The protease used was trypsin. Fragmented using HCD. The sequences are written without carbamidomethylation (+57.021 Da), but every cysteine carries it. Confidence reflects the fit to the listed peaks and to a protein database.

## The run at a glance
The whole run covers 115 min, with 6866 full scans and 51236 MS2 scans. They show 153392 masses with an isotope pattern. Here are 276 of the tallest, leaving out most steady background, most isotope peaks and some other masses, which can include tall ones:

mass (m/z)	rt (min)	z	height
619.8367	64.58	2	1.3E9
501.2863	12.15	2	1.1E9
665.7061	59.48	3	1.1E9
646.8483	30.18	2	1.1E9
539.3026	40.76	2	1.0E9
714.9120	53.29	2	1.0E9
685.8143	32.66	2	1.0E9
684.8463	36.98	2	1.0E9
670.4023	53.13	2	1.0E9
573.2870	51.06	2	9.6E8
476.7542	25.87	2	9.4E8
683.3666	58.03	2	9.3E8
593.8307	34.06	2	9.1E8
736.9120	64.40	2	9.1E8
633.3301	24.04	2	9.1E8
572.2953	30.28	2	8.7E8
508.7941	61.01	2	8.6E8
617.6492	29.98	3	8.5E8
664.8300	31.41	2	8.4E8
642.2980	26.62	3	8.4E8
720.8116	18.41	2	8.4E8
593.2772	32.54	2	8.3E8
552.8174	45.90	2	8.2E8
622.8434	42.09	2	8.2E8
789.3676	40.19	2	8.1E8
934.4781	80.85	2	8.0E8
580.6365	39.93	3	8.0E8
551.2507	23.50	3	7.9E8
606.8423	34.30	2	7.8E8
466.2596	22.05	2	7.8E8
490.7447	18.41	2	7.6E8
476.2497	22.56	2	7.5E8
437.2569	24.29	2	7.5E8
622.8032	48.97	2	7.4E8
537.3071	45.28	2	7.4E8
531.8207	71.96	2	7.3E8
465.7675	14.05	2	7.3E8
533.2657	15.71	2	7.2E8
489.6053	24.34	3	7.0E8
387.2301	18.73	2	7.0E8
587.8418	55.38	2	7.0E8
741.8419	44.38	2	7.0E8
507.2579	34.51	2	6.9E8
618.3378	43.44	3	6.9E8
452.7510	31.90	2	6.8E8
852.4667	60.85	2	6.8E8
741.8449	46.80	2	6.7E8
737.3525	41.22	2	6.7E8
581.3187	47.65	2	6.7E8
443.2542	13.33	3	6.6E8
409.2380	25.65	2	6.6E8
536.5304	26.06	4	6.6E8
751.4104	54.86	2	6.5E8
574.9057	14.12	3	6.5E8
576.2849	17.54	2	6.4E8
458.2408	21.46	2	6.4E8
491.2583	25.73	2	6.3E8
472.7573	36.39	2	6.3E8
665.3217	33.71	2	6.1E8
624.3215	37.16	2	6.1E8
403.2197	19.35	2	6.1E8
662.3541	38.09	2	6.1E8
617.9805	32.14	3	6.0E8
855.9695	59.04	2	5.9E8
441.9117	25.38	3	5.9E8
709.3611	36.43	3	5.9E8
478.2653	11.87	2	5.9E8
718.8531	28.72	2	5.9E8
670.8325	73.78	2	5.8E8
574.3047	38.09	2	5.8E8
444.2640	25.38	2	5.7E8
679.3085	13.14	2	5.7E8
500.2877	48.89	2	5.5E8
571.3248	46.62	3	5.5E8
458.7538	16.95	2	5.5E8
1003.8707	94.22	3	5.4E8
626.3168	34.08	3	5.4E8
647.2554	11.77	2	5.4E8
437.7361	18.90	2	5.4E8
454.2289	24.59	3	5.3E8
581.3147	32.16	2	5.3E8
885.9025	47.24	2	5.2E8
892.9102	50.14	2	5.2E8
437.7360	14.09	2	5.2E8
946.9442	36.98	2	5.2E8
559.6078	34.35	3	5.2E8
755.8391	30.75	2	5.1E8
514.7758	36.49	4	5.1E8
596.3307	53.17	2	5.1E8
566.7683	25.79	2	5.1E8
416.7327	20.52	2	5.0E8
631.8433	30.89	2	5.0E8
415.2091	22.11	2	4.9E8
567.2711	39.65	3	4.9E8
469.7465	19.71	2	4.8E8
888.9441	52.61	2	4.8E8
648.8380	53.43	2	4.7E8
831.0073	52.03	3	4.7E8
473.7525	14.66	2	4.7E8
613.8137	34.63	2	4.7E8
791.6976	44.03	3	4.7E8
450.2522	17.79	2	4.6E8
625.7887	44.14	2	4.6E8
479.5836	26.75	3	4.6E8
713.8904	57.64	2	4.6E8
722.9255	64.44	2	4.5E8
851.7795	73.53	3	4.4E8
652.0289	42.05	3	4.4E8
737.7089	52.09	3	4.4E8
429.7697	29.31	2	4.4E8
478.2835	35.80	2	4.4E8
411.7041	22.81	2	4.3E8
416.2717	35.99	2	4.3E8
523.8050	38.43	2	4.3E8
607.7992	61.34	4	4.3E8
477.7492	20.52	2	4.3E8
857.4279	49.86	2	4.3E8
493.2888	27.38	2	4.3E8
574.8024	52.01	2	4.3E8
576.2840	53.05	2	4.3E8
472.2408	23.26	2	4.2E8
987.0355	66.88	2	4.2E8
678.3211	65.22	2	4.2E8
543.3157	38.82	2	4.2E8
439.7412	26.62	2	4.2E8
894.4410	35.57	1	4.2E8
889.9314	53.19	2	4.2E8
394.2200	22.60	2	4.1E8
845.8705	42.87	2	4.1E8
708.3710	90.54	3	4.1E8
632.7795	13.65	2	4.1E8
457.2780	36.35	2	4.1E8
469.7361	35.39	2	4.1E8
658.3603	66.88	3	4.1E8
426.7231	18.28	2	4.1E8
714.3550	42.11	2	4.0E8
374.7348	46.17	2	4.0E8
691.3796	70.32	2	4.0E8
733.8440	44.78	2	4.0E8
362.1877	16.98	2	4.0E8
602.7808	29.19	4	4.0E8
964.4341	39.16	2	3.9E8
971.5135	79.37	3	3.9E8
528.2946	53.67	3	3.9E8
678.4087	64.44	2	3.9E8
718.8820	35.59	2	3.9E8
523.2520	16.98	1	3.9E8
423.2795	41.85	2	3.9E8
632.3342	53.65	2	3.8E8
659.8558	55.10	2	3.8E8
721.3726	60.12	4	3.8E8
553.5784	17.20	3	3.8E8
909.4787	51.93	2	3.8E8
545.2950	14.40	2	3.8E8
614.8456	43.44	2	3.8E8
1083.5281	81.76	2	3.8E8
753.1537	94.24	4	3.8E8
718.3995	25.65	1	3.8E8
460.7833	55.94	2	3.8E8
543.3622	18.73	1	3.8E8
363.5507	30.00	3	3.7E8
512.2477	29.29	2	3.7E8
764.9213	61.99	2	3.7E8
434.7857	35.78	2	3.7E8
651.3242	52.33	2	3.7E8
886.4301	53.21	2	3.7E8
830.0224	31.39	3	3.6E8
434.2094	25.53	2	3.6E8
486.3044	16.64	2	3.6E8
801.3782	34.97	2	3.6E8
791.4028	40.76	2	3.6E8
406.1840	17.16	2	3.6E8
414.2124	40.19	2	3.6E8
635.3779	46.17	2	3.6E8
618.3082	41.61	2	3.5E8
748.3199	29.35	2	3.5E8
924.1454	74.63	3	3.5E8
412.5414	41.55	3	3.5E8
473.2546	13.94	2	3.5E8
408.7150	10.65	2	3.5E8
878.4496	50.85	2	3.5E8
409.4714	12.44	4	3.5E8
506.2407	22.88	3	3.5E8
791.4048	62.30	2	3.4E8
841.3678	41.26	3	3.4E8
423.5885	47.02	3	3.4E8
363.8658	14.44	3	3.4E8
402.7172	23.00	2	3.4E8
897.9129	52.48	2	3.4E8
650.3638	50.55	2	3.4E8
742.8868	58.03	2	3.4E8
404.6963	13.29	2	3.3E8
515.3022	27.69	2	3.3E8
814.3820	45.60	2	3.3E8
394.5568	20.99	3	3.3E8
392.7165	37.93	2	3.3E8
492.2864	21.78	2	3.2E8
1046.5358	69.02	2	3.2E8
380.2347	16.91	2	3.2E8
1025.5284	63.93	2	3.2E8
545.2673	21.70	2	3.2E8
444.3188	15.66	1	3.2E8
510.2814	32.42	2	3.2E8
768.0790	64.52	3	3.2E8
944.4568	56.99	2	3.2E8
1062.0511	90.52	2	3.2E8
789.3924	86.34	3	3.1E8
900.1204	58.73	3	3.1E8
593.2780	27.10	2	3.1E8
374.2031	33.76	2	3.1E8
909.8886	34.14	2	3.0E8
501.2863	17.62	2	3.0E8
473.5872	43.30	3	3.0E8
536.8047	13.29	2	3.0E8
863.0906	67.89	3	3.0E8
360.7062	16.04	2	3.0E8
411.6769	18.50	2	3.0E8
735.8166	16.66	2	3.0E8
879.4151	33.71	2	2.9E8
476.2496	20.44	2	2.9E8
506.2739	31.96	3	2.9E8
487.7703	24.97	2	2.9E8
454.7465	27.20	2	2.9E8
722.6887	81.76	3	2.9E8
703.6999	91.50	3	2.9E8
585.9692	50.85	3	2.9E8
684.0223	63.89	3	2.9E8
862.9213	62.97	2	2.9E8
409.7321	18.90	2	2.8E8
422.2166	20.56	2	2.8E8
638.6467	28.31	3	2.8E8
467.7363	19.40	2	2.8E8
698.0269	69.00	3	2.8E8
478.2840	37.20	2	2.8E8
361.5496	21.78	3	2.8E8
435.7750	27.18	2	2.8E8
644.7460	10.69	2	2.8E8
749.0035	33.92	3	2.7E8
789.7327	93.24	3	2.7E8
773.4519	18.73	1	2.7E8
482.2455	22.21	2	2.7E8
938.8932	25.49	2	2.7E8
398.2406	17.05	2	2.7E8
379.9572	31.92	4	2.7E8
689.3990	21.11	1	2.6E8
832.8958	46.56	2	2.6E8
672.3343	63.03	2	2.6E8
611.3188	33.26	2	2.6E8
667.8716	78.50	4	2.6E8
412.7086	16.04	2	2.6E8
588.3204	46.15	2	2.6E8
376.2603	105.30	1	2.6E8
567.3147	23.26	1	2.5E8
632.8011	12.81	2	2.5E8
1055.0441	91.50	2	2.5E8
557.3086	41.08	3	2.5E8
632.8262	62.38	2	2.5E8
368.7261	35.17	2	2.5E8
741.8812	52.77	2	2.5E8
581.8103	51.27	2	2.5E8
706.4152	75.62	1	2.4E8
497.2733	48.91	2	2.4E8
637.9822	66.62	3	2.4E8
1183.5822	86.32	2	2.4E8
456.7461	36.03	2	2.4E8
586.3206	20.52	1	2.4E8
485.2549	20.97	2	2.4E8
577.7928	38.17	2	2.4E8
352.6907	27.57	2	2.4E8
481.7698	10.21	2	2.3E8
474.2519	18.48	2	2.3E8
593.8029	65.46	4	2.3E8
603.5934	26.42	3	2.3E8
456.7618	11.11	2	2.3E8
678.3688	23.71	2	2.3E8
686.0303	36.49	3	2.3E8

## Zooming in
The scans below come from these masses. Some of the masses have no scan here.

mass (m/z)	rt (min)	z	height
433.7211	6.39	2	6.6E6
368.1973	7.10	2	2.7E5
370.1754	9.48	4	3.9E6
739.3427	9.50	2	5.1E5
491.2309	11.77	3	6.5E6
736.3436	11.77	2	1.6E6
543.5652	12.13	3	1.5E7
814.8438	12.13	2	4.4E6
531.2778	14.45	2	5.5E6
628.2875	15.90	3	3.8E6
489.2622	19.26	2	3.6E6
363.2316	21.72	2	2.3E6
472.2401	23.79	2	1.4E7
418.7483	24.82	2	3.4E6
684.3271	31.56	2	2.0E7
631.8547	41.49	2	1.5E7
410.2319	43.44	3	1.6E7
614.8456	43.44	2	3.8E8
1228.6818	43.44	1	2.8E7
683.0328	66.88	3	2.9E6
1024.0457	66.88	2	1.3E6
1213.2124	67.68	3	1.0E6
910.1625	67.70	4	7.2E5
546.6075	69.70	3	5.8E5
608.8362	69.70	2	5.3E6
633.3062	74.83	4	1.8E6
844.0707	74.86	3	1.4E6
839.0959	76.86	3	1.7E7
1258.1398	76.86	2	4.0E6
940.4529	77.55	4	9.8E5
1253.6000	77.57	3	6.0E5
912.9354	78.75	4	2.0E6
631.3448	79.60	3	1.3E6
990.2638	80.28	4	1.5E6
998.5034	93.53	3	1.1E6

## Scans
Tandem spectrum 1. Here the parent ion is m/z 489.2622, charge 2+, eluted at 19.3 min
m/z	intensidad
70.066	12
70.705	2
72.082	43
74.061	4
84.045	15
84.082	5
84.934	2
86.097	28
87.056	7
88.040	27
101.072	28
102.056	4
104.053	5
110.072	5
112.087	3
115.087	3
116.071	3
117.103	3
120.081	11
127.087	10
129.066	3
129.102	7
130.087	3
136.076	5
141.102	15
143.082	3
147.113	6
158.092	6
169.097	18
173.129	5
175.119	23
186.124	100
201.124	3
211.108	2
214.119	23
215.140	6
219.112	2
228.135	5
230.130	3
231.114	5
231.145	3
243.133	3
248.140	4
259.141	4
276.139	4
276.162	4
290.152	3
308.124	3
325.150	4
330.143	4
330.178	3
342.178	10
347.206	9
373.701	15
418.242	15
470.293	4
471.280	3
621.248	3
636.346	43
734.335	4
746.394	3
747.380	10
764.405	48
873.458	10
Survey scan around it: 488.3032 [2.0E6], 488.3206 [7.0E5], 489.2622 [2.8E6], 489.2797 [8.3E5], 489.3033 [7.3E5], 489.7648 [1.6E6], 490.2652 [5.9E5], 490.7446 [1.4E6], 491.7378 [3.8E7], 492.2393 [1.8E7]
Possible identities:
#1 NVQFAAATR (confidence 99%)
Interpreted peaks:
  72.082 imm. V
  74.061 imm. T
  84.045 imm. Q-NH3
  87.056 a1
  101.072 imm. Q
  112.087 imm. R-NH3
  115.087 int. AA-CO
  120.081 imm. F
  143.082 int. AA
  158.092 y1-NH3
  175.119 y1
  186.124 a2
  214.119 b2
  219.112 int. FA
  228.135 int. VQ
  259.141 y2-NH3
  290.152 int. FAA
  325.150 b3-NH3
  330.178 y3-NH3
  342.178 b3
  347.206 y3
  373.701 y7-H2O++
  418.242 y4
  636.346 y6
  746.394 y7-H2O
  747.380 y7-NH3
  764.405 y7

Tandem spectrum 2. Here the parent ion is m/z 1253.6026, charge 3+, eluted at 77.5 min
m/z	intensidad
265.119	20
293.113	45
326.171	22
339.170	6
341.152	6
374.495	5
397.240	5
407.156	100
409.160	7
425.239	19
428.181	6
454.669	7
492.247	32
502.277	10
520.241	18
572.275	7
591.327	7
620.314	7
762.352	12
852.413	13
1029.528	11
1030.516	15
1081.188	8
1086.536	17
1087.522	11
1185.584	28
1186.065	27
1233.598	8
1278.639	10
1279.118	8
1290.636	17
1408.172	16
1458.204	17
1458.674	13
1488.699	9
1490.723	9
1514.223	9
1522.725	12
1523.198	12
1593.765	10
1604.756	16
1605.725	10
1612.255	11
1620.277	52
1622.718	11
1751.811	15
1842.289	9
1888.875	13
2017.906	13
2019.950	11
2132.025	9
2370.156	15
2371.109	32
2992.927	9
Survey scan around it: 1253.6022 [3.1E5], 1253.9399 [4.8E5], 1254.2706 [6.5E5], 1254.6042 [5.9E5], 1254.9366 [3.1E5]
Possible identities:
#1 YENIPVEVSGDSVPAAIEHFNEAGFGPAVMENVNR (confidence 99%)
Interpreted peaks:
  265.119 a2
  293.113 b2
  326.171 int. PVE
  407.156 b3
  425.239 int. PVEV
  492.247 a4
  502.277 y4
  520.241 b4
  762.352 y6
  1029.528 y9
  1086.536 y10
  1185.584 y22++
  1233.598 y11
  1278.639 y24++
  1290.636 y12
  1408.172 y27++
  1490.723 y14
  1604.756 y15
  1620.277 y31++
  1751.811 y16
  1888.875 y17
  2017.906 y18
  2370.156 y22

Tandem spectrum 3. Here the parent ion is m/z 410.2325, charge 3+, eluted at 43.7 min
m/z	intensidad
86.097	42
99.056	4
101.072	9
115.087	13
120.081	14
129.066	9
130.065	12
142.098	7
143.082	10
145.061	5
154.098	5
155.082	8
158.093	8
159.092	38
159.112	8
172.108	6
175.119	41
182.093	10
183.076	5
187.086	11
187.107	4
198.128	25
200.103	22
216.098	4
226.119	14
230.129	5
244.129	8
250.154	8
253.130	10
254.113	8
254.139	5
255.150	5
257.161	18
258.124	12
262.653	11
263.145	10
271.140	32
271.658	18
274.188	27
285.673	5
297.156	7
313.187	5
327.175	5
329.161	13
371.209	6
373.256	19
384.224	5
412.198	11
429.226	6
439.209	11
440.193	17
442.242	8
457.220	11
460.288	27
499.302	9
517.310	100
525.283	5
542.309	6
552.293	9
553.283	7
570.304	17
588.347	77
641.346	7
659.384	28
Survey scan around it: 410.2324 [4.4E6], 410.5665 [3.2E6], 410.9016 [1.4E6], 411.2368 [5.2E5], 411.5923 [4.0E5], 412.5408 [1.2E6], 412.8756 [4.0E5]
Possible identities:
#1 QAAWLAAGSVVR (confidence 99%)
Interpreted peaks:
  86.097 imm. L/I
  101.072 a1
  115.087 int. AA-CO
  129.066 int. AG
  143.082 int. AA
  145.061 int. GS
  158.093 y1-NH3
  159.092 imm. W
  159.112 int. SV-CO
  172.108 a2
  175.119 y1
  182.093 b2-H2O
  183.076 b2-NH3
  187.107 int. SV
  200.103 b2
  216.098 int. AGS
  226.119 int. GSV-H2O
  230.129 int. AW-CO
  244.129 int. GSV
  250.154 y5-H2O++
  253.130 b3-H2O
  254.113 b3-NH3
  257.161 y2-NH3
  258.124 int. AW
  271.140 b3
  274.188 y2
  285.673 y6-H2O++
  313.187 int. LAAG
  329.161 int. AAW
  371.209 int. AWL
  373.256 y3
  429.226 a4
  439.209 b4-H2O
  440.193 b4-NH3
  442.242 int. AAWL
  457.220 b4
  460.288 y4
  499.302 y5-H2O
  517.310 y5
  542.309 a5
  552.293 b5-H2O
  553.283 b5-NH3
  570.304 b5
  588.347 y6
  641.346 b6
  659.384 y7

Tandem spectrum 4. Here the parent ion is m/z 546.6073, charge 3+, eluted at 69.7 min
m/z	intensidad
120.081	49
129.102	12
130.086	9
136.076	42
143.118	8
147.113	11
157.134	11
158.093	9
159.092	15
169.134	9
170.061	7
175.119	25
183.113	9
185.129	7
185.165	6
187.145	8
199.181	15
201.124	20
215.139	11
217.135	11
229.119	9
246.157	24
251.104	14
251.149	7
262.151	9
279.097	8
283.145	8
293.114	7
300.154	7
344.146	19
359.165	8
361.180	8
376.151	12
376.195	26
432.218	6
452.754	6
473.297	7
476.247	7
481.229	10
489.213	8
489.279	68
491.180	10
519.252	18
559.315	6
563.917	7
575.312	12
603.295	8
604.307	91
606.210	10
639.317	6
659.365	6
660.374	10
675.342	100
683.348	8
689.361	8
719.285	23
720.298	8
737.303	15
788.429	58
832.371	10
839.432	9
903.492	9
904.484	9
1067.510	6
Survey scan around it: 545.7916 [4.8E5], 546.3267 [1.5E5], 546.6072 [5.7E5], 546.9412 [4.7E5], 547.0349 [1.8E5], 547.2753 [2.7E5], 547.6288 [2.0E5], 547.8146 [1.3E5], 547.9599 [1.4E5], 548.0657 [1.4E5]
Possible identities:
#1 LDDYETILADLNSR (confidence 99%)
Interpreted peaks:
  136.076 imm. Y
  157.134 int. LA-CO
  158.093 y1-NH3
  175.119 y1
  185.129 int. LA
  187.145 int. TI-CO
  201.124 a2
  215.139 int. TI
  229.119 b2
  251.104 int. DY-CO
  262.151 y2
  279.097 int. DY
  293.114 int. YE
  300.154 int. LAD
  344.146 b3
  359.165 y3-NH3
  376.195 y3
  489.279 y4
  604.307 y5
  639.317 y11-NH3++
  675.342 y6
  719.285 b6-H2O
  737.303 b6
  788.429 y7
  832.371 b7-H2O

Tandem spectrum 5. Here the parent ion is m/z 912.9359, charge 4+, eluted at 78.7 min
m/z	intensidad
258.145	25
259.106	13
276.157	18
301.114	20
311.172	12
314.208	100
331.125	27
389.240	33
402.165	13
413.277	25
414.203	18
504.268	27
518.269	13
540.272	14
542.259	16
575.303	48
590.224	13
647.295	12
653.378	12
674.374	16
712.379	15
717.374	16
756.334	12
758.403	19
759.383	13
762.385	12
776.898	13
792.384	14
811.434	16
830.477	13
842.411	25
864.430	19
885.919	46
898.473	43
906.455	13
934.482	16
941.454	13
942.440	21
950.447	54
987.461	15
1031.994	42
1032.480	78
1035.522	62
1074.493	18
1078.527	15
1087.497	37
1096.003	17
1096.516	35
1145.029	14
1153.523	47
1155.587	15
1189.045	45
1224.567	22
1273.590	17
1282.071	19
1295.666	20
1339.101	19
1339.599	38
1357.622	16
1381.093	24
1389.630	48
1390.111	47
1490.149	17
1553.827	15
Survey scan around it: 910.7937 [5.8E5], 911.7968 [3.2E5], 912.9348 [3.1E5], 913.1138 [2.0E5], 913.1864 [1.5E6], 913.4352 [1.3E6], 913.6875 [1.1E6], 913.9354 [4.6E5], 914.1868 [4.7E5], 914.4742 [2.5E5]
Possible identities:
#1 TIVVSGNSLTNDAADQYESMEQFIHSHVADIEK (confidence 99%)
Interpreted peaks:
  258.145 y2-H2O
  259.106 int. SGN
  276.157 y2
  301.114 int. NDA
  314.208 b3
  331.125 int. TND
  389.240 y3
  402.165 int. TNDA
  413.277 b4
  504.268 y4
  518.269 y9++
  575.303 y5
  674.374 y6
  712.379 y12++
  758.403 b8
  776.898 y13++
  811.434 y7
  842.411 y14++
  885.919 y15++
  898.473 y8
  941.454 y16-H2O++
  950.447 y16++
  1031.994 y17++
  1035.522 y9
  1087.497 b30+++
  1096.003 y18++
  1145.029 y19-NH3++
  1153.523 y19++
  1189.045 y20++
  1224.567 y21++
  1282.071 y22++
  1295.666 y11
  1339.101 y23++
  1339.599 y23++ isotope
  1381.093 y24-NH3++
  1389.630 y24++

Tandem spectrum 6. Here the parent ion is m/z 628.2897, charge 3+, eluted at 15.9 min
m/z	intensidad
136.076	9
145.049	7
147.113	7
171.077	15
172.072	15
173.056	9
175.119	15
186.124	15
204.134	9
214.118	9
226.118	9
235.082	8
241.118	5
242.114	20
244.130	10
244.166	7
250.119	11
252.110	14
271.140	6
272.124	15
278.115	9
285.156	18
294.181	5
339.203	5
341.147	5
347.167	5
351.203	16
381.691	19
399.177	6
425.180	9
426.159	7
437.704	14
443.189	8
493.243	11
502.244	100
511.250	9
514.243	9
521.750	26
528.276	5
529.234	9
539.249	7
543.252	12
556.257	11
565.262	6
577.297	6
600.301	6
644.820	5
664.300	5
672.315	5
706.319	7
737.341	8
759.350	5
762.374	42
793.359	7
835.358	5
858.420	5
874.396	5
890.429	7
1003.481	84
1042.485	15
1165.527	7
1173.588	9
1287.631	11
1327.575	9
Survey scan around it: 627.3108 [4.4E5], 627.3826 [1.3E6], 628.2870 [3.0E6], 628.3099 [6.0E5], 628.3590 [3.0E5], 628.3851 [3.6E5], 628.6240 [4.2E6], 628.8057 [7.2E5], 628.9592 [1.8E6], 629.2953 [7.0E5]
Possible identities: no reliable match

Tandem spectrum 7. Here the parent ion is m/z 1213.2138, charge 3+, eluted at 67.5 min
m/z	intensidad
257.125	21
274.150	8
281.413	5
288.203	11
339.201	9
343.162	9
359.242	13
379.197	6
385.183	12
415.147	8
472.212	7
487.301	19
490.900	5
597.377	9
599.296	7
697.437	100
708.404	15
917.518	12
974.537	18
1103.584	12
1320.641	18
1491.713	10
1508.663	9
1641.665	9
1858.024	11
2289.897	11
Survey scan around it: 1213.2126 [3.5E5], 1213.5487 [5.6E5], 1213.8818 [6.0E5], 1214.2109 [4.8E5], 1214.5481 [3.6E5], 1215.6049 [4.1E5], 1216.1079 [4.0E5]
Possible identities:
#1 GAQQPIISPDDLLSCCGSSCGNGCEGGYPIQALR (confidence 90%)
Interpreted peaks:
  257.125 b3
  288.203 y2
  339.201 int. QPI
  359.242 y3
  385.183 b4
  415.147 int. SPDD
  487.301 y4
  697.437 y6
  708.404 b7
  917.518 y8
  974.537 y9
  1103.584 y10
  1320.641 y12
  1491.713 y14
  2289.897 y21

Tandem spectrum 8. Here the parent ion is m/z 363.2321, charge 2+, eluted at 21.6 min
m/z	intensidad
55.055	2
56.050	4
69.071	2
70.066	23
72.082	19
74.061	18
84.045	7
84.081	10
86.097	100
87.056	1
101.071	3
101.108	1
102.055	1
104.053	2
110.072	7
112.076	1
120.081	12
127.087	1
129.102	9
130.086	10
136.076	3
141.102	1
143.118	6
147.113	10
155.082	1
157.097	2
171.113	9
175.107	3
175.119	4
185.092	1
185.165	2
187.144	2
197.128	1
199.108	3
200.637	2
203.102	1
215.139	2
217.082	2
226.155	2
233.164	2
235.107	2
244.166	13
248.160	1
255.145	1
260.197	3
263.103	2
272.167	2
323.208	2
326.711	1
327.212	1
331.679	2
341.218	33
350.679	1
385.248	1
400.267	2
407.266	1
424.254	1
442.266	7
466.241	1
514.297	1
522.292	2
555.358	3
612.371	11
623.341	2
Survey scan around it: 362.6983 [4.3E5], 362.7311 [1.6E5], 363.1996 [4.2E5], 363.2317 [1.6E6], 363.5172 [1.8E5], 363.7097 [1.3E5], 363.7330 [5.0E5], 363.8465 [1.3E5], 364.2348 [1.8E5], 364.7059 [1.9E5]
Possible identities:
#1 LGITPPK (confidence 99%)
Interpreted peaks:
  70.066 imm. P
  74.061 imm. T
  84.081 imm. K-NH3
  86.097 imm. L/I
  101.108 imm. K
  129.102 y1-H2O
  130.086 y1-NH3
  143.118 a2
  147.113 y1
  171.113 b2
  187.144 int. IT-CO
  197.128 int. IT-H2O
  199.108 int. TP
  215.139 int. IT
  226.155 y2-H2O
  244.166 y2
  323.208 y3-H2O
  341.218 y3
  385.248 b4
  424.254 y4-H2O
  442.266 y4
  612.371 y6

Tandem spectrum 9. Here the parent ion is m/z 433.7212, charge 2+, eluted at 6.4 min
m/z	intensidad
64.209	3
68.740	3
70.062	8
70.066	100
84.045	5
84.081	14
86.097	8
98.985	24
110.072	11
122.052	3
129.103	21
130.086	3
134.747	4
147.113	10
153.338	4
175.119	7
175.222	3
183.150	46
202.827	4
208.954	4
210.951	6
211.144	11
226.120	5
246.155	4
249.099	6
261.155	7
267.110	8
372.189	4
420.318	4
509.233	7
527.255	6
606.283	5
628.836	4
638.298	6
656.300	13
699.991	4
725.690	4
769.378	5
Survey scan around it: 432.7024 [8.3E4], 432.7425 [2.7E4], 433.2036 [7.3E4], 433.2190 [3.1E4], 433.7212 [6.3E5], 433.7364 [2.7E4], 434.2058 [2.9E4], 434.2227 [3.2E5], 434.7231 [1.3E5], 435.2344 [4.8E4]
Possible identities:
#1 PIEHENK (confidence 99%)
Interpreted peaks:
  70.066 imm. P
  84.045 imm. E-H2O
  84.081 imm. K-NH3
  86.097 imm. L/I
  110.072 imm. H
  129.103 y1-H2O
  130.086 y1-NH3
  147.113 y1
  183.150 a2
  211.144 b2
  249.099 int. EH-H2O
  261.155 y2
  267.110 int. EH
  372.189 y3-H2O
  509.233 int. IEHE
  527.255 y4
  606.283 b5
  638.298 y5-H2O
  656.300 y5
  769.378 y6

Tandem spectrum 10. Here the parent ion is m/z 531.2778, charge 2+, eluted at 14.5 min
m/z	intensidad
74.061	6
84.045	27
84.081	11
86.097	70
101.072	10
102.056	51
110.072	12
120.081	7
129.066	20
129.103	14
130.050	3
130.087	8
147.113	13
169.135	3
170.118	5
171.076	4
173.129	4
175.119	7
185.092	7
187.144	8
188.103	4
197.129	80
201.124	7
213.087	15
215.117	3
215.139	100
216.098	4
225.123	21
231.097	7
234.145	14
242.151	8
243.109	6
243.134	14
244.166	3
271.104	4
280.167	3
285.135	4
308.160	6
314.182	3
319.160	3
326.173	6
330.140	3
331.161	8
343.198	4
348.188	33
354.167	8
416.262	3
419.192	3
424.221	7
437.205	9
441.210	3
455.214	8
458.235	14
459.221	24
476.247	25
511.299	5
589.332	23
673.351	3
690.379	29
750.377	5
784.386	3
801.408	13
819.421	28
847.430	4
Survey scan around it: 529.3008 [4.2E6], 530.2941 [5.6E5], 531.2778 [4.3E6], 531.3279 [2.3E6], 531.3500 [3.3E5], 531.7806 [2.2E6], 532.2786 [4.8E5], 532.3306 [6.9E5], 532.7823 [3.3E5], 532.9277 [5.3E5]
Possible identities:
#1 EIETLQNSK (confidence 99%)
Interpreted peaks:
  74.061 imm. T
  84.045 imm. E-H2O
  84.081 imm. K-NH3
  86.097 imm. L/I
  101.072 imm. Q
  102.056 a1
  129.103 y1-H2O
  130.087 y1-NH3
  147.113 y1
  213.087 int. ET-H2O
  215.139 a2
  225.123 b2-H2O
  231.097 int. ET
  234.145 y2
  242.151 int. LQ
  243.109 int. QN
  243.134 b2
  330.140 int. QNS
  331.161 y3-NH3
  343.198 int. TLQ
  348.188 y3
  354.167 b3-H2O
  455.214 b4-H2O
  458.235 y4-H2O
  459.221 y4-NH3
  476.247 y4
  589.332 y5
  673.351 y6-NH3
  690.379 y6
  801.408 y7-H2O
  819.421 y7

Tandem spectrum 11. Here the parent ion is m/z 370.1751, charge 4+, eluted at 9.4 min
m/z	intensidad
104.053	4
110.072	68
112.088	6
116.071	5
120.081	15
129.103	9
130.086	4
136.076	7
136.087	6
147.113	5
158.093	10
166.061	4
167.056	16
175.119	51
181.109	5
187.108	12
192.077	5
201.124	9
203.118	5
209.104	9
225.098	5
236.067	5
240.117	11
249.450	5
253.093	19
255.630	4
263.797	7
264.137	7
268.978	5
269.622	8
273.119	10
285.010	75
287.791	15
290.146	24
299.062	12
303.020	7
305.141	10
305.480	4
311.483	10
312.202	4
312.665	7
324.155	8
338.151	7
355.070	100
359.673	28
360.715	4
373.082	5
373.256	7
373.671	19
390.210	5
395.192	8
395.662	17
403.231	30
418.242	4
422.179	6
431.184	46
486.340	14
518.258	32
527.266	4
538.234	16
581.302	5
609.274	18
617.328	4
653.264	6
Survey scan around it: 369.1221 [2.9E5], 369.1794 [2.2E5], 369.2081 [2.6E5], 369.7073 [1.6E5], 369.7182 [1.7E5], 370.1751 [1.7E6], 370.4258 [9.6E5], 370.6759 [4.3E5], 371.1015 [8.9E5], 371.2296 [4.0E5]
Possible identities:
#1 AHREDHDVDLDR (confidence 99%)
Interpreted peaks:
  110.072 imm. H
  112.088 imm. R-NH3
  158.093 y1-NH3
  175.119 y1
  181.109 a2
  209.104 b2
  225.098 int. DH-CO
  249.450 b6+++
  253.093 int. DH
  273.119 y2-NH3
  287.791 b7+++
  290.146 y2
  305.141 b5++
  373.671 b6++
  403.231 y3
  422.179 b7-H2O++
  431.184 b7++
  518.258 y4
  538.234 b9++
  609.274 b5
  617.328 y5

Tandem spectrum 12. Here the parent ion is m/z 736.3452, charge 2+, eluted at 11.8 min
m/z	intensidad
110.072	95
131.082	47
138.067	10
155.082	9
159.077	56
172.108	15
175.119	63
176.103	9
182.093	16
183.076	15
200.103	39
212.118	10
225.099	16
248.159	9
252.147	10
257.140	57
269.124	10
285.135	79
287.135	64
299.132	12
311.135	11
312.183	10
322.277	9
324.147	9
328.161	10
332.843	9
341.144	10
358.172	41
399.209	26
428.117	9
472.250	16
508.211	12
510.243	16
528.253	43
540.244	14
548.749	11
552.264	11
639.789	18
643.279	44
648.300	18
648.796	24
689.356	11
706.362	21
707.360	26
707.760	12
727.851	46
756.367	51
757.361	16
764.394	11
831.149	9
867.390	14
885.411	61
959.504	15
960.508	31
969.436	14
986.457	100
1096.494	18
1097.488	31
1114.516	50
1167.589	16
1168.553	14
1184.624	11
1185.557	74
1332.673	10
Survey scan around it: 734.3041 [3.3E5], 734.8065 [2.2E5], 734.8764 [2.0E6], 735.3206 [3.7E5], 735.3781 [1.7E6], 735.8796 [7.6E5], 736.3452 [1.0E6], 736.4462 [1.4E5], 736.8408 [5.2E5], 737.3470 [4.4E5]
Possible identities:
#1 SAQAQTELDESHR (confidence 99%)
Interpreted peaks:
  110.072 imm. H
  131.082 a2
  159.077 b2
  172.108 int. AQ-CO
  175.119 y1
  200.103 int. AQ
  225.099 int. SH
  269.124 b3-H2O
  287.135 b3
  312.183 y2
  328.161 int. QAQ
  341.144 b4-NH3
  358.172 b4
  399.209 y3
  510.243 y4-H2O
  528.253 y4
  548.749 y9-H2O++
  643.279 y5
  648.300 y11-H2O++
  648.796 y11-NH3++
  756.367 y6
  867.390 y7-H2O
  885.411 y7
  969.436 y8-NH3
  986.457 y8
  1096.494 y9-H2O
  1097.488 y9-NH3
  1114.516 y9
  1185.557 y10

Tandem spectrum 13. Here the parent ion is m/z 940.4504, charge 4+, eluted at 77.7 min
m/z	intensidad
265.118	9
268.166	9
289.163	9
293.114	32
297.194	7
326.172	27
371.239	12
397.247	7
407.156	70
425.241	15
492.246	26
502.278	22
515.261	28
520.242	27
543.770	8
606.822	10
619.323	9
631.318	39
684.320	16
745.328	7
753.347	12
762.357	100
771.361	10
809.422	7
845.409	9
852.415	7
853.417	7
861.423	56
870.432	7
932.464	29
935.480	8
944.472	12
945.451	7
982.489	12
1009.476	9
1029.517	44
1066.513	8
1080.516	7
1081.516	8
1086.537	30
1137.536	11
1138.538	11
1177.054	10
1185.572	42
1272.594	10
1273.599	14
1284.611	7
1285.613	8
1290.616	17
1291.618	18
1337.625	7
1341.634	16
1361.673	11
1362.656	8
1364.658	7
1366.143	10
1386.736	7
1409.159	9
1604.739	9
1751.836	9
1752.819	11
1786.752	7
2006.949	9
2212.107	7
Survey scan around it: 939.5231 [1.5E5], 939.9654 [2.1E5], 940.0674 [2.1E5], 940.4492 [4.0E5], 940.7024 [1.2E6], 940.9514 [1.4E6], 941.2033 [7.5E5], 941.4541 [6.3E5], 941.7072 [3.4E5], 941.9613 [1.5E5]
The same neutral mass as scan 2, at another charge and at about the same time. The peaks in common include that scan's y4, y6, y9, y10, y12, y15, y16 and y22++.
Possible identities:
#1 YENIPVEVSGDSVPAAIEHFNEAGFGPAVMENVNR (confidence 99%)
Interpreted peaks:
  265.118 a2
  268.166 int. VPA
  289.163 y2
  293.114 b2
  326.172 int. PVE
  407.156 b3
  425.241 int. PVEV
  492.246 a4
  502.278 y4
  515.261 y9++
  520.242 b4
  543.770 y10++
  619.323 int. PAAIEH
  631.318 y5
  745.328 y6-NH3
  762.357 y6
  845.409 b7
  861.423 y7
  932.464 y8
  944.472 b8
  1009.476 y18++
  1029.517 y9
  1080.516 y31+++
  1086.537 y10
  1177.054 y22-NH3++
  1185.572 y22++
  1272.594 b12-H2O
  1273.599 y12-NH3
  1290.616 y12
  1291.618 y12 isotope
  1361.673 y13
  1364.658 y26++
  1604.739 y15
  1751.836 y16

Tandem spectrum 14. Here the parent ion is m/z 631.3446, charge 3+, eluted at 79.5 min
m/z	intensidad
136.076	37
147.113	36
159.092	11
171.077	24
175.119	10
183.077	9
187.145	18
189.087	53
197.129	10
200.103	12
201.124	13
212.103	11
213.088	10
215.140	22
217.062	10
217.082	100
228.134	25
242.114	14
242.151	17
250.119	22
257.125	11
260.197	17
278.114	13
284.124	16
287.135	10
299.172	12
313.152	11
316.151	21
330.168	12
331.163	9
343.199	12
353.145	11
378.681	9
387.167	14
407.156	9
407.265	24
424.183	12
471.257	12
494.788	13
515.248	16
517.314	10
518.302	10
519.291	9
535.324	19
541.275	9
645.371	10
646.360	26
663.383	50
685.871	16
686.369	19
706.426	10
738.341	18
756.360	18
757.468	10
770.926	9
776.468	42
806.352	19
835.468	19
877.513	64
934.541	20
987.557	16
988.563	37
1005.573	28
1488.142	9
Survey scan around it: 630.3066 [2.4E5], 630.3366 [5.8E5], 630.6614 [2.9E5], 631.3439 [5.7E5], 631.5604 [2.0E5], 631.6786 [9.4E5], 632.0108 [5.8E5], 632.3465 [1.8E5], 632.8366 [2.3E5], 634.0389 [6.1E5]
Possible identities:
#1 SEVQASTALQTIQQFLK (confidence 99%)
Interpreted peaks:
  147.113 y1
  187.145 int. TI-CO
  189.087 a2
  197.129 int. TI-H2O
  200.103 int. QA
  215.140 int. TI
  217.082 b2
  228.134 int. VQ
  242.151 int. LQ
  257.125 int. QQ
  260.197 y2
  287.135 int. QAS
  299.172 int. VQA
  316.151 b3
  331.163 int. ASTA
  343.199 int. LQT
  407.265 y3
  471.257 int. QTIQ
  515.248 b5
  517.314 y4-H2O
  518.302 y4-NH3
  535.324 y4
  646.360 y5-NH3
  663.383 y5
  756.360 b8-H2O
  776.468 y6
  877.513 y7
  987.557 y8-H2O
  1005.573 y8

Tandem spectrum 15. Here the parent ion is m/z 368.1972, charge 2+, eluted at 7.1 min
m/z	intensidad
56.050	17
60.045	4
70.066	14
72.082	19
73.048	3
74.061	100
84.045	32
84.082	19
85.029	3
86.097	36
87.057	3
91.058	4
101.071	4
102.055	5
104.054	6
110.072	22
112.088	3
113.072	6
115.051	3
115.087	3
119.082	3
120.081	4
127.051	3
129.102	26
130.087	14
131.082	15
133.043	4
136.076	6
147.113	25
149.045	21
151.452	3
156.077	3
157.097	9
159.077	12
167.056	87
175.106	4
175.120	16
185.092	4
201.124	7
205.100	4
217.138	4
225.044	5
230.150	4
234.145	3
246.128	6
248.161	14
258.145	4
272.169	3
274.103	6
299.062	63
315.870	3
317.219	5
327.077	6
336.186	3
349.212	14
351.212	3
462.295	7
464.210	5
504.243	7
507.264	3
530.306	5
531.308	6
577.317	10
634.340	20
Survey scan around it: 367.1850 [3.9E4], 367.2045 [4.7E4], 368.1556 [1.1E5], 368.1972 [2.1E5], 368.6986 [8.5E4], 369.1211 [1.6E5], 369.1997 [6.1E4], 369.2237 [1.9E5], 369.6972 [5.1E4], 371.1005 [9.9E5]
Possible identities:
#1 TGDITTK (confidence 99%)
Interpreted peaks:
  74.061 a1
  84.082 imm. K-NH3
  86.097 imm. L/I
  129.102 y1-H2O
  130.087 y1-NH3
  131.082 a2
  147.113 y1
  159.077 b2
  230.150 y2-H2O
  248.161 y2
  274.103 b3
  349.212 y3
  462.295 y4
  577.317 y5
  634.340 y6

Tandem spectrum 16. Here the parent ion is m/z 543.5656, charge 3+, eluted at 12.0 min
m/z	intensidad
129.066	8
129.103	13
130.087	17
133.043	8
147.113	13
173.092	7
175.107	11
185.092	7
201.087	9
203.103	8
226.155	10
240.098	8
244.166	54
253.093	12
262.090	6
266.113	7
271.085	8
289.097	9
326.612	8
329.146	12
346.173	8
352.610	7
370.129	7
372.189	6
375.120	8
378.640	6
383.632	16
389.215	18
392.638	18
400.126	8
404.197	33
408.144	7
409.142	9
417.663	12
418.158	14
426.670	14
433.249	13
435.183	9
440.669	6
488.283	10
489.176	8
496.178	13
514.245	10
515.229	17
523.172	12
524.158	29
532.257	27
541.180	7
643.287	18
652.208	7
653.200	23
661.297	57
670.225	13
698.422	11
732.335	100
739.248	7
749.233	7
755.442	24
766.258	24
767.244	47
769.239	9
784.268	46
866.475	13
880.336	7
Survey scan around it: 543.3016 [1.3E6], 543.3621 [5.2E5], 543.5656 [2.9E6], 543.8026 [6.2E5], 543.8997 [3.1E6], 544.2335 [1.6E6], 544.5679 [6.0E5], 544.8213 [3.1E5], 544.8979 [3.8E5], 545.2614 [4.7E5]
Possible identities:
#1 QCHDENIAEQCPK (confidence 99%)
Interpreted peaks:
  129.103 y1-H2O
  130.087 y1-NH3
  133.043 imm. C(cam)
  147.113 y1
  173.092 int. AE-CO
  201.087 int. AE
  226.155 y2-H2O
  244.166 y2
  253.093 int. HD
  262.090 b4-H2O++
  271.085 b2-H2O
  289.097 b2
  326.612 b5-H2O++
  329.146 int. AEQ
  383.632 b6-H2O++
  392.638 b6++
  404.197 y3
  408.144 b3-H2O
  440.669 b7-NH3++
  489.176 int. AEQC
  496.178 int. HDEN
  514.245 y4-H2O
  515.229 y4-NH3
  523.172 b4-H2O
  524.158 b4-NH3
  532.257 y4
  541.180 b4
  643.287 y5-H2O
  653.200 b5-NH3
  661.297 y5
  670.225 b5
  732.335 y6
  766.258 b6-H2O
  767.244 b6-NH3
  784.268 b6

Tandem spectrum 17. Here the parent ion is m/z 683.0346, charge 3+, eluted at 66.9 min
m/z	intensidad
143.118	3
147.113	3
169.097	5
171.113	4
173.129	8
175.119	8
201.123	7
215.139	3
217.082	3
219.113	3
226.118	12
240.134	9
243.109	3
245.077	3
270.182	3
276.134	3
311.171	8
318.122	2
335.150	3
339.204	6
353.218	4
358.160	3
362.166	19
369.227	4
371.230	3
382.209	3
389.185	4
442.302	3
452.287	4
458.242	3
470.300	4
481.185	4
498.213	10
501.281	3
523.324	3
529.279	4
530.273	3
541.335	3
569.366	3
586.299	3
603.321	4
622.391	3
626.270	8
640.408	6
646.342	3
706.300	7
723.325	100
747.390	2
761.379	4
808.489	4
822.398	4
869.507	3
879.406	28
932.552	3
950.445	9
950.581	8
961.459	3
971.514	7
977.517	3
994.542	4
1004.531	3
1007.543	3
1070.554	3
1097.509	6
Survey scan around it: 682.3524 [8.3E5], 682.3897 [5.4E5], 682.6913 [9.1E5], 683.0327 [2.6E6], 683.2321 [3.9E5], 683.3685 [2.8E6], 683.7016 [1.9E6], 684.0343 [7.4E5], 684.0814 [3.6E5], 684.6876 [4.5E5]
Possible identities:
#1 LGVSLVAPAAAFAGVPQYCR (confidence 99%)
Interpreted peaks:
  143.118 a2
  169.097 int. AP
  171.113 b2
  173.129 int. SL-CO
  175.119 y1
  201.123 int. SL
  219.113 int. AF
  226.118 int. PQ
  240.134 int. APA
  270.182 b3
  276.134 int. FAG
  311.171 int. APAA
  318.122 y2-NH3
  335.150 y2
  339.204 b4-H2O
  362.166 y5++
  371.230 int. SLVA
  382.209 int. GVPQ
  389.185 int. PQY
  442.302 a5
  452.287 b5-H2O
  458.242 int. PAAAF
  470.300 b5
  481.185 y3-NH3
  498.213 y3
  529.279 int. PAAAFA
  569.366 b6
  622.391 b7-H2O
  626.270 y4
  640.408 b7
  706.300 y5-NH3
  723.325 y5
  808.489 b9
  822.398 y6
  879.406 y7
  932.552 b11-H2O
  950.445 y8
  950.581 b11
  1097.509 y9

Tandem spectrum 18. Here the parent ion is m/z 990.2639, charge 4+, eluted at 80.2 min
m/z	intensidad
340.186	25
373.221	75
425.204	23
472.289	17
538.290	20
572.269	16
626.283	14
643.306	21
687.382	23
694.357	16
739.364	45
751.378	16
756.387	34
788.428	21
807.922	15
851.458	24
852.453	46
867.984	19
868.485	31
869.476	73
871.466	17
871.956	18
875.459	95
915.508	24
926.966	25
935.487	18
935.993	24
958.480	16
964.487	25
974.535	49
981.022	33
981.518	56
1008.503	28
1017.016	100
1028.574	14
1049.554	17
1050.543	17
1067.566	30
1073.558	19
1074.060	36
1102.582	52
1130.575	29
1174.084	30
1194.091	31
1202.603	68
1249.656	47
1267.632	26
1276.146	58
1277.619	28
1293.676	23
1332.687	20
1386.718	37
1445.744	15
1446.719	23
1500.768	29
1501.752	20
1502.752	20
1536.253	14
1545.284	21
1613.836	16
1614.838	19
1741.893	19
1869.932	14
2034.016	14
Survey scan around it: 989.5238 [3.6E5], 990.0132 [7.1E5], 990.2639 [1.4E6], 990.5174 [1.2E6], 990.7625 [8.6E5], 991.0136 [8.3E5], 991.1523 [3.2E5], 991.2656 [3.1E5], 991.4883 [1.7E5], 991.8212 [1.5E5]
Possible identities:
#1 LIATENNLPTPEIFGSNIYQQLNHFQVSTSQVPTR picked at isotope +1 (confidence 99%)
Interpreted peaks:
  340.186 int. PEI
  373.221 y3
  425.204 int. PTPE
  472.289 y4
  538.290 int. PTPEI
  687.382 y6
  739.364 b7-NH3
  756.387 b7
  788.428 y7
  851.458 b8-H2O
  852.453 b8-NH3
  869.476 b8
  871.466 y15++
  875.459 y8
  926.966 y16-NH3++
  935.487 y16++
  935.993 y16++ isotope
  974.535 y9
  1008.503 y17-NH3++
  1017.016 y17++
  1049.554 b10-H2O
  1050.543 b10-NH3
  1067.566 b10
  1073.558 y18++
  1074.060 y18++ isotope
  1102.582 y10
  1130.575 y19++
  1174.084 y20++
  1194.091 y21-NH3++
  1202.603 y21++
  1249.656 y11
  1267.632 y22-NH3++
  1276.146 y22++
  1293.676 b12
  1332.687 y23++
  1386.718 y12
  1445.744 y25++
  1500.768 y13
  1536.253 y27-NH3++
  1613.836 y14
  1614.838 y14 isotope
  1741.893 y15
  1869.932 y16

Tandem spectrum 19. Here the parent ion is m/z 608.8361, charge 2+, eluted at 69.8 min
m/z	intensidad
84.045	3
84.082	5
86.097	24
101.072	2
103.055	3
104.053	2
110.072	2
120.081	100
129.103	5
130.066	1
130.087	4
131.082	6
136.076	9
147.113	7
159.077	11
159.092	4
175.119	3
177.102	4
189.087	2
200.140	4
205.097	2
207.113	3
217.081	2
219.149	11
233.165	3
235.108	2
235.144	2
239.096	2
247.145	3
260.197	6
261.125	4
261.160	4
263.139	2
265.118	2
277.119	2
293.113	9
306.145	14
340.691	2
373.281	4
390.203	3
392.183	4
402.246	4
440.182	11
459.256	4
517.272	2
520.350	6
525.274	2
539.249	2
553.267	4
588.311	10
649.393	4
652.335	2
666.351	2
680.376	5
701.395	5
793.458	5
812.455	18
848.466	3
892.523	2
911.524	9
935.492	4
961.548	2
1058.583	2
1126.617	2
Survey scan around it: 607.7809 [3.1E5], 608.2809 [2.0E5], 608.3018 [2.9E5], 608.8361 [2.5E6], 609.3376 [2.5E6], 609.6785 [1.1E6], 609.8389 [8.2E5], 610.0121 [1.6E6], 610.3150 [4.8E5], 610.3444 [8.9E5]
Possible identities:
#1 TGFVYEFLLK (confidence 99%)
Interpreted peaks:
  84.045 imm. E-H2O
  84.082 imm. K-NH3
  86.097 imm. L/I
  120.081 imm. F
  129.103 y1-H2O
  130.087 y1-NH3
  131.082 a2
  136.076 imm. Y
  147.113 y1
  159.077 b2
  177.102 int. GF-CO
  205.097 int. GF
  219.149 int. FV-CO
  233.165 int. FL-CO
  235.144 int. VY-CO
  247.145 int. FV
  260.197 y2
  261.160 int. FL
  263.139 int. VY
  265.118 int. YE-CO
  277.119 int. EF
  293.113 int. YE
  306.145 b3
  373.281 y3
  390.203 int. EFL
  392.183 int. VYE
  440.182 int. YEF
  520.350 y4
  539.249 int. FVYE
  553.267 int. YEFL
  649.393 y5
  812.455 y6
  911.524 y7
Apparently also in the isolation window: TPIRPDLVSFIADQVR [z=3] - y1 175.119, y3 402.246, y4 517.272, y5 588.311, b6 680.376, y6 701.395, b7 793.458, y7 848.466, b8 892.523, y8 935.492

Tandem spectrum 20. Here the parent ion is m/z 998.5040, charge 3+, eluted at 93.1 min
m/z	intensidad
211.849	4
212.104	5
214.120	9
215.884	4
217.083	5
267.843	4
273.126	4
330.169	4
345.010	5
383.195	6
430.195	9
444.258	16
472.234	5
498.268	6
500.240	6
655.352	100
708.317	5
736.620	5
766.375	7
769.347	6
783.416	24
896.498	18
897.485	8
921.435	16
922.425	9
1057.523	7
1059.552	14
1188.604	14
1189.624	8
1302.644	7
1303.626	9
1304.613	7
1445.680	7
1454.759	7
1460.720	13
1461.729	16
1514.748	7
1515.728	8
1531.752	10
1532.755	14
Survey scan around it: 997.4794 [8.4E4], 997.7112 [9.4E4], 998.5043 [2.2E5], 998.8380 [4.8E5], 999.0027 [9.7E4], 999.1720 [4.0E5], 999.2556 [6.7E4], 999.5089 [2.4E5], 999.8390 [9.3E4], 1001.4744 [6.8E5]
Possible identities:
#1 NVDTTYNLITDLVAGTNEYLQPNPATR (confidence 90%)
Interpreted peaks:
  212.104 int. PN
  214.120 b2
  217.083 int. DT
  330.169 int. ITD
  430.195 b4
  444.258 y4
  655.352 y6
  766.375 y14++
  783.416 y7
  896.498 y8
  921.435 b8
  1059.552 y9
  1188.604 y10
  1302.644 y11
  1460.720 y13
  1461.729 y13 isotope
  1531.752 y14
  1532.755 y14 isotope

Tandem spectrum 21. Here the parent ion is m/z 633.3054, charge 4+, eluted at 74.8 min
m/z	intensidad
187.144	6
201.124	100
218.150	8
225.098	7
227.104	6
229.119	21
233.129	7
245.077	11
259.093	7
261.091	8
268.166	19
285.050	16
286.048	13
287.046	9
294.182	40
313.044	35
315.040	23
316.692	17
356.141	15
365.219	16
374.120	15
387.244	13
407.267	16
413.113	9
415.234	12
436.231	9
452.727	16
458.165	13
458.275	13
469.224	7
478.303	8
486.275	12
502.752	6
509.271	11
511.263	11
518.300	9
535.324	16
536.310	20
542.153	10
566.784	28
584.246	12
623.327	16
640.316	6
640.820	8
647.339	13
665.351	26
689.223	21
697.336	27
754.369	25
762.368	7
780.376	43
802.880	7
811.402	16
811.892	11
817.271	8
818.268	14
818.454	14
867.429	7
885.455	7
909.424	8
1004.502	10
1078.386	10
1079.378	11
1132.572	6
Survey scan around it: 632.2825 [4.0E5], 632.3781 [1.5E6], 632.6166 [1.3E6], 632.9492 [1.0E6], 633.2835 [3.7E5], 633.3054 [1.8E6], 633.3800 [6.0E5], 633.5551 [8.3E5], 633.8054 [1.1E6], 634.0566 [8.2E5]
Possible identities:
#1 DIMSHIIGHQLFDNEDEELFK (confidence 99%)
Interpreted peaks:
  201.124 a2
  225.098 int. SH
  229.119 b2
  245.077 int. ED
  259.093 int. EE
  294.182 y2
  356.141 int. MSH
  374.120 int. EDE
  407.267 y3
  436.231 int. IGHQ
  469.224 int. IMSH
  502.752 b9++
  518.300 y4-H2O
  536.310 y4
  566.784 b10++
  584.246 b5
  623.327 b11++
  647.339 y5-H2O
  665.351 y5
  697.336 b6
  754.369 b13++
  762.368 y6-H2O
  780.376 y6
  802.880 b14-NH3++
  811.402 b14++
  909.424 y7
  1004.502 b9
  1132.572 b10

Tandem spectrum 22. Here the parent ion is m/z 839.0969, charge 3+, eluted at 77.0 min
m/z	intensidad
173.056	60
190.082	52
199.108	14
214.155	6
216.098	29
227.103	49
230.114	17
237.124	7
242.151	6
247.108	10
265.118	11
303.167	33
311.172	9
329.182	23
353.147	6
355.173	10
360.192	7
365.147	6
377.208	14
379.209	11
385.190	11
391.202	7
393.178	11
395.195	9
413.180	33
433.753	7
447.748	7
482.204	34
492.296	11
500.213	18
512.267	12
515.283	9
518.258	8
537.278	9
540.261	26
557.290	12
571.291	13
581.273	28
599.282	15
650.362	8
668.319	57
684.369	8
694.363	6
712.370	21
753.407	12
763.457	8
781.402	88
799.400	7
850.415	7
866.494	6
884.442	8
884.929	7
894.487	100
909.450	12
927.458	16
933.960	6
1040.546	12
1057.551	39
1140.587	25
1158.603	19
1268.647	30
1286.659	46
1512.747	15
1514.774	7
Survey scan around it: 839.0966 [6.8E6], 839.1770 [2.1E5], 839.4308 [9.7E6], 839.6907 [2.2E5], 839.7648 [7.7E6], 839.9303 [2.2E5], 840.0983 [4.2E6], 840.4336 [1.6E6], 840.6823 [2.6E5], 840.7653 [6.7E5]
Possible identities:
#1 MSALHQIIYTQPEWSVLSQIGN (confidence 99%)
Interpreted peaks:
  173.056 y2-NH3
  190.082 y2
  199.108 int. PE-CO
  214.155 int. QI-CO
  216.098 int. SQ
  227.103 int. PE
  230.114 int. TQ
  237.124 int. YT-CO
  242.151 int. QI
  247.108 int. YT-H2O
  265.118 int. YT
  303.167 y3
  311.172 int. LSQ-H2O
  329.182 int. LSQ
  379.209 int. LHQ
  385.190 b4-H2O
  391.202 b7++
  393.178 int. YTQ
  413.180 int. PEW
  447.748 b8++
  492.296 int. LHQI
  500.213 int. PEWS
  512.267 a5
  518.258 y5
  540.261 b5
  571.291 b10-NH3++
  599.282 int. PEWSV
  668.319 b6
  712.370 int. PEWSVL
  753.407 a7
  781.402 b7
  866.494 a8
  884.929 b15-NH3++
  894.487 b8
  933.960 b16-H2O++
  1057.551 b9
  1140.587 b10-H2O
  1158.603 b10
  1268.647 b11-H2O
  1286.659 b11
  1512.747 b13

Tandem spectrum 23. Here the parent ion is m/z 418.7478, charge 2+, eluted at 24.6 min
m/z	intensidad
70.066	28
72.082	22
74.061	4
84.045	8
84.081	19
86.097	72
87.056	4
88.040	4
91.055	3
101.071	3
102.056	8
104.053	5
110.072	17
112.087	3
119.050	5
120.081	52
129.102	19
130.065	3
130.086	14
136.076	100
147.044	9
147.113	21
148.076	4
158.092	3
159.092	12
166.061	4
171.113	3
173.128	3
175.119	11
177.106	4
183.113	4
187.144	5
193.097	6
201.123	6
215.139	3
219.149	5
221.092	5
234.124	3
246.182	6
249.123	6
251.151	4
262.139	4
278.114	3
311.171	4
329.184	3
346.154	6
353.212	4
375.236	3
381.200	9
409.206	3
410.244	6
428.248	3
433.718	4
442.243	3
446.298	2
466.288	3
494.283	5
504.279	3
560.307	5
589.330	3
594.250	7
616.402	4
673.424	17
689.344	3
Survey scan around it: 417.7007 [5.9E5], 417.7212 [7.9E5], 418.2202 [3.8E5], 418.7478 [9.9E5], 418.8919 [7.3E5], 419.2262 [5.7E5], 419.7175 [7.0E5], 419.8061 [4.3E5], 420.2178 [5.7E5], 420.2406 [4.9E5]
Possible identities:
#1 YGGLTVVK (confidence 99%)
Interpreted peaks:
  72.082 imm. V
  74.061 imm. T
  84.081 imm. K-NH3
  86.097 imm. L/I
  129.102 y1-H2O
  130.086 y1-NH3
  136.076 imm. Y
  147.113 y1
  171.113 int. GL
  173.128 int. TV-CO
  183.113 int. TV-H2O
  193.097 a2
  201.123 int. TV
  215.139 y4-NH3++
  221.092 b2
  246.182 y2
  278.114 b3
  329.184 int. GGLT
  446.298 y4
  616.402 y6
  673.424 y7

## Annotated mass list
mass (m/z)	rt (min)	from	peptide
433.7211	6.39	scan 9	PIEHENK
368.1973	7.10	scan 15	TGDITTK
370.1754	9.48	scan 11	AHREDHDVDLDR
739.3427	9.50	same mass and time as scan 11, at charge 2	AHREDHDVDLDR
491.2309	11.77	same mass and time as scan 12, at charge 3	SAQAQTELDESHR
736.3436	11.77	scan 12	SAQAQTELDESHR
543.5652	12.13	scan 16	QCHDENIAEQCPK
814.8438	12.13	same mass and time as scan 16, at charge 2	QCHDENIAEQCPK
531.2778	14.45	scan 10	EIETLQNSK
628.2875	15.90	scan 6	unknown
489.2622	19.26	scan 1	NVQFAAATR
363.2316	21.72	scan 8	LGITPPK
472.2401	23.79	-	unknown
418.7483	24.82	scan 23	YGGLTVVK
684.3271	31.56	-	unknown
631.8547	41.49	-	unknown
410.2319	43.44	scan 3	QAAWLAAGSVVR
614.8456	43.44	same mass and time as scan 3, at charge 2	QAAWLAAGSVVR
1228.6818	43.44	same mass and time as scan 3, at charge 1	QAAWLAAGSVVR
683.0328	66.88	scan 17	LGVSLVAPAAAFAGVPQYCR
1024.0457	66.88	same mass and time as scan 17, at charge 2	LGVSLVAPAAAFAGVPQYCR
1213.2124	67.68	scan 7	GAQQPIISPDDLLSCCGSSCGNGCEGGYPIQALR
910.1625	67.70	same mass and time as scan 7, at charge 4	GAQQPIISPDDLLSCCGSSCGNGCEGGYPIQALR
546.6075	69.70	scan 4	LDDYETILADLNSR
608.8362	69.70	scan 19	TGFVYEFLLK
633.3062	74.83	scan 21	DIMSHIIGHQLFDNEDEELFK
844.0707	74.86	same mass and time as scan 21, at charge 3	DIMSHIIGHQLFDNEDEELFK
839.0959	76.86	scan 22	MSALHQIIYTQPEWSVLSQIGN
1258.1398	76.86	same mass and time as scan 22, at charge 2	MSALHQIIYTQPEWSVLSQIGN
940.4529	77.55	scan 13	YENIPVEVSGDSVPAAIEHFNEAGFGPAVMENVNR
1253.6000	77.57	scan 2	YENIPVEVSGDSVPAAIEHFNEAGFGPAVMENVNR
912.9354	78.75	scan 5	TIVVSGNSLTNDAADQYESMEQFIHSHVADIEK
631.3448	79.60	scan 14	SEVQASTALQTIQQFLK
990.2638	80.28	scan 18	LIATENNLPTPEIFGSNIYQQLNHFQVSTSQVPTR picked at isotope +1
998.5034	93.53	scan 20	NVDTTYNLITDLVAGTNEYLQPNPATR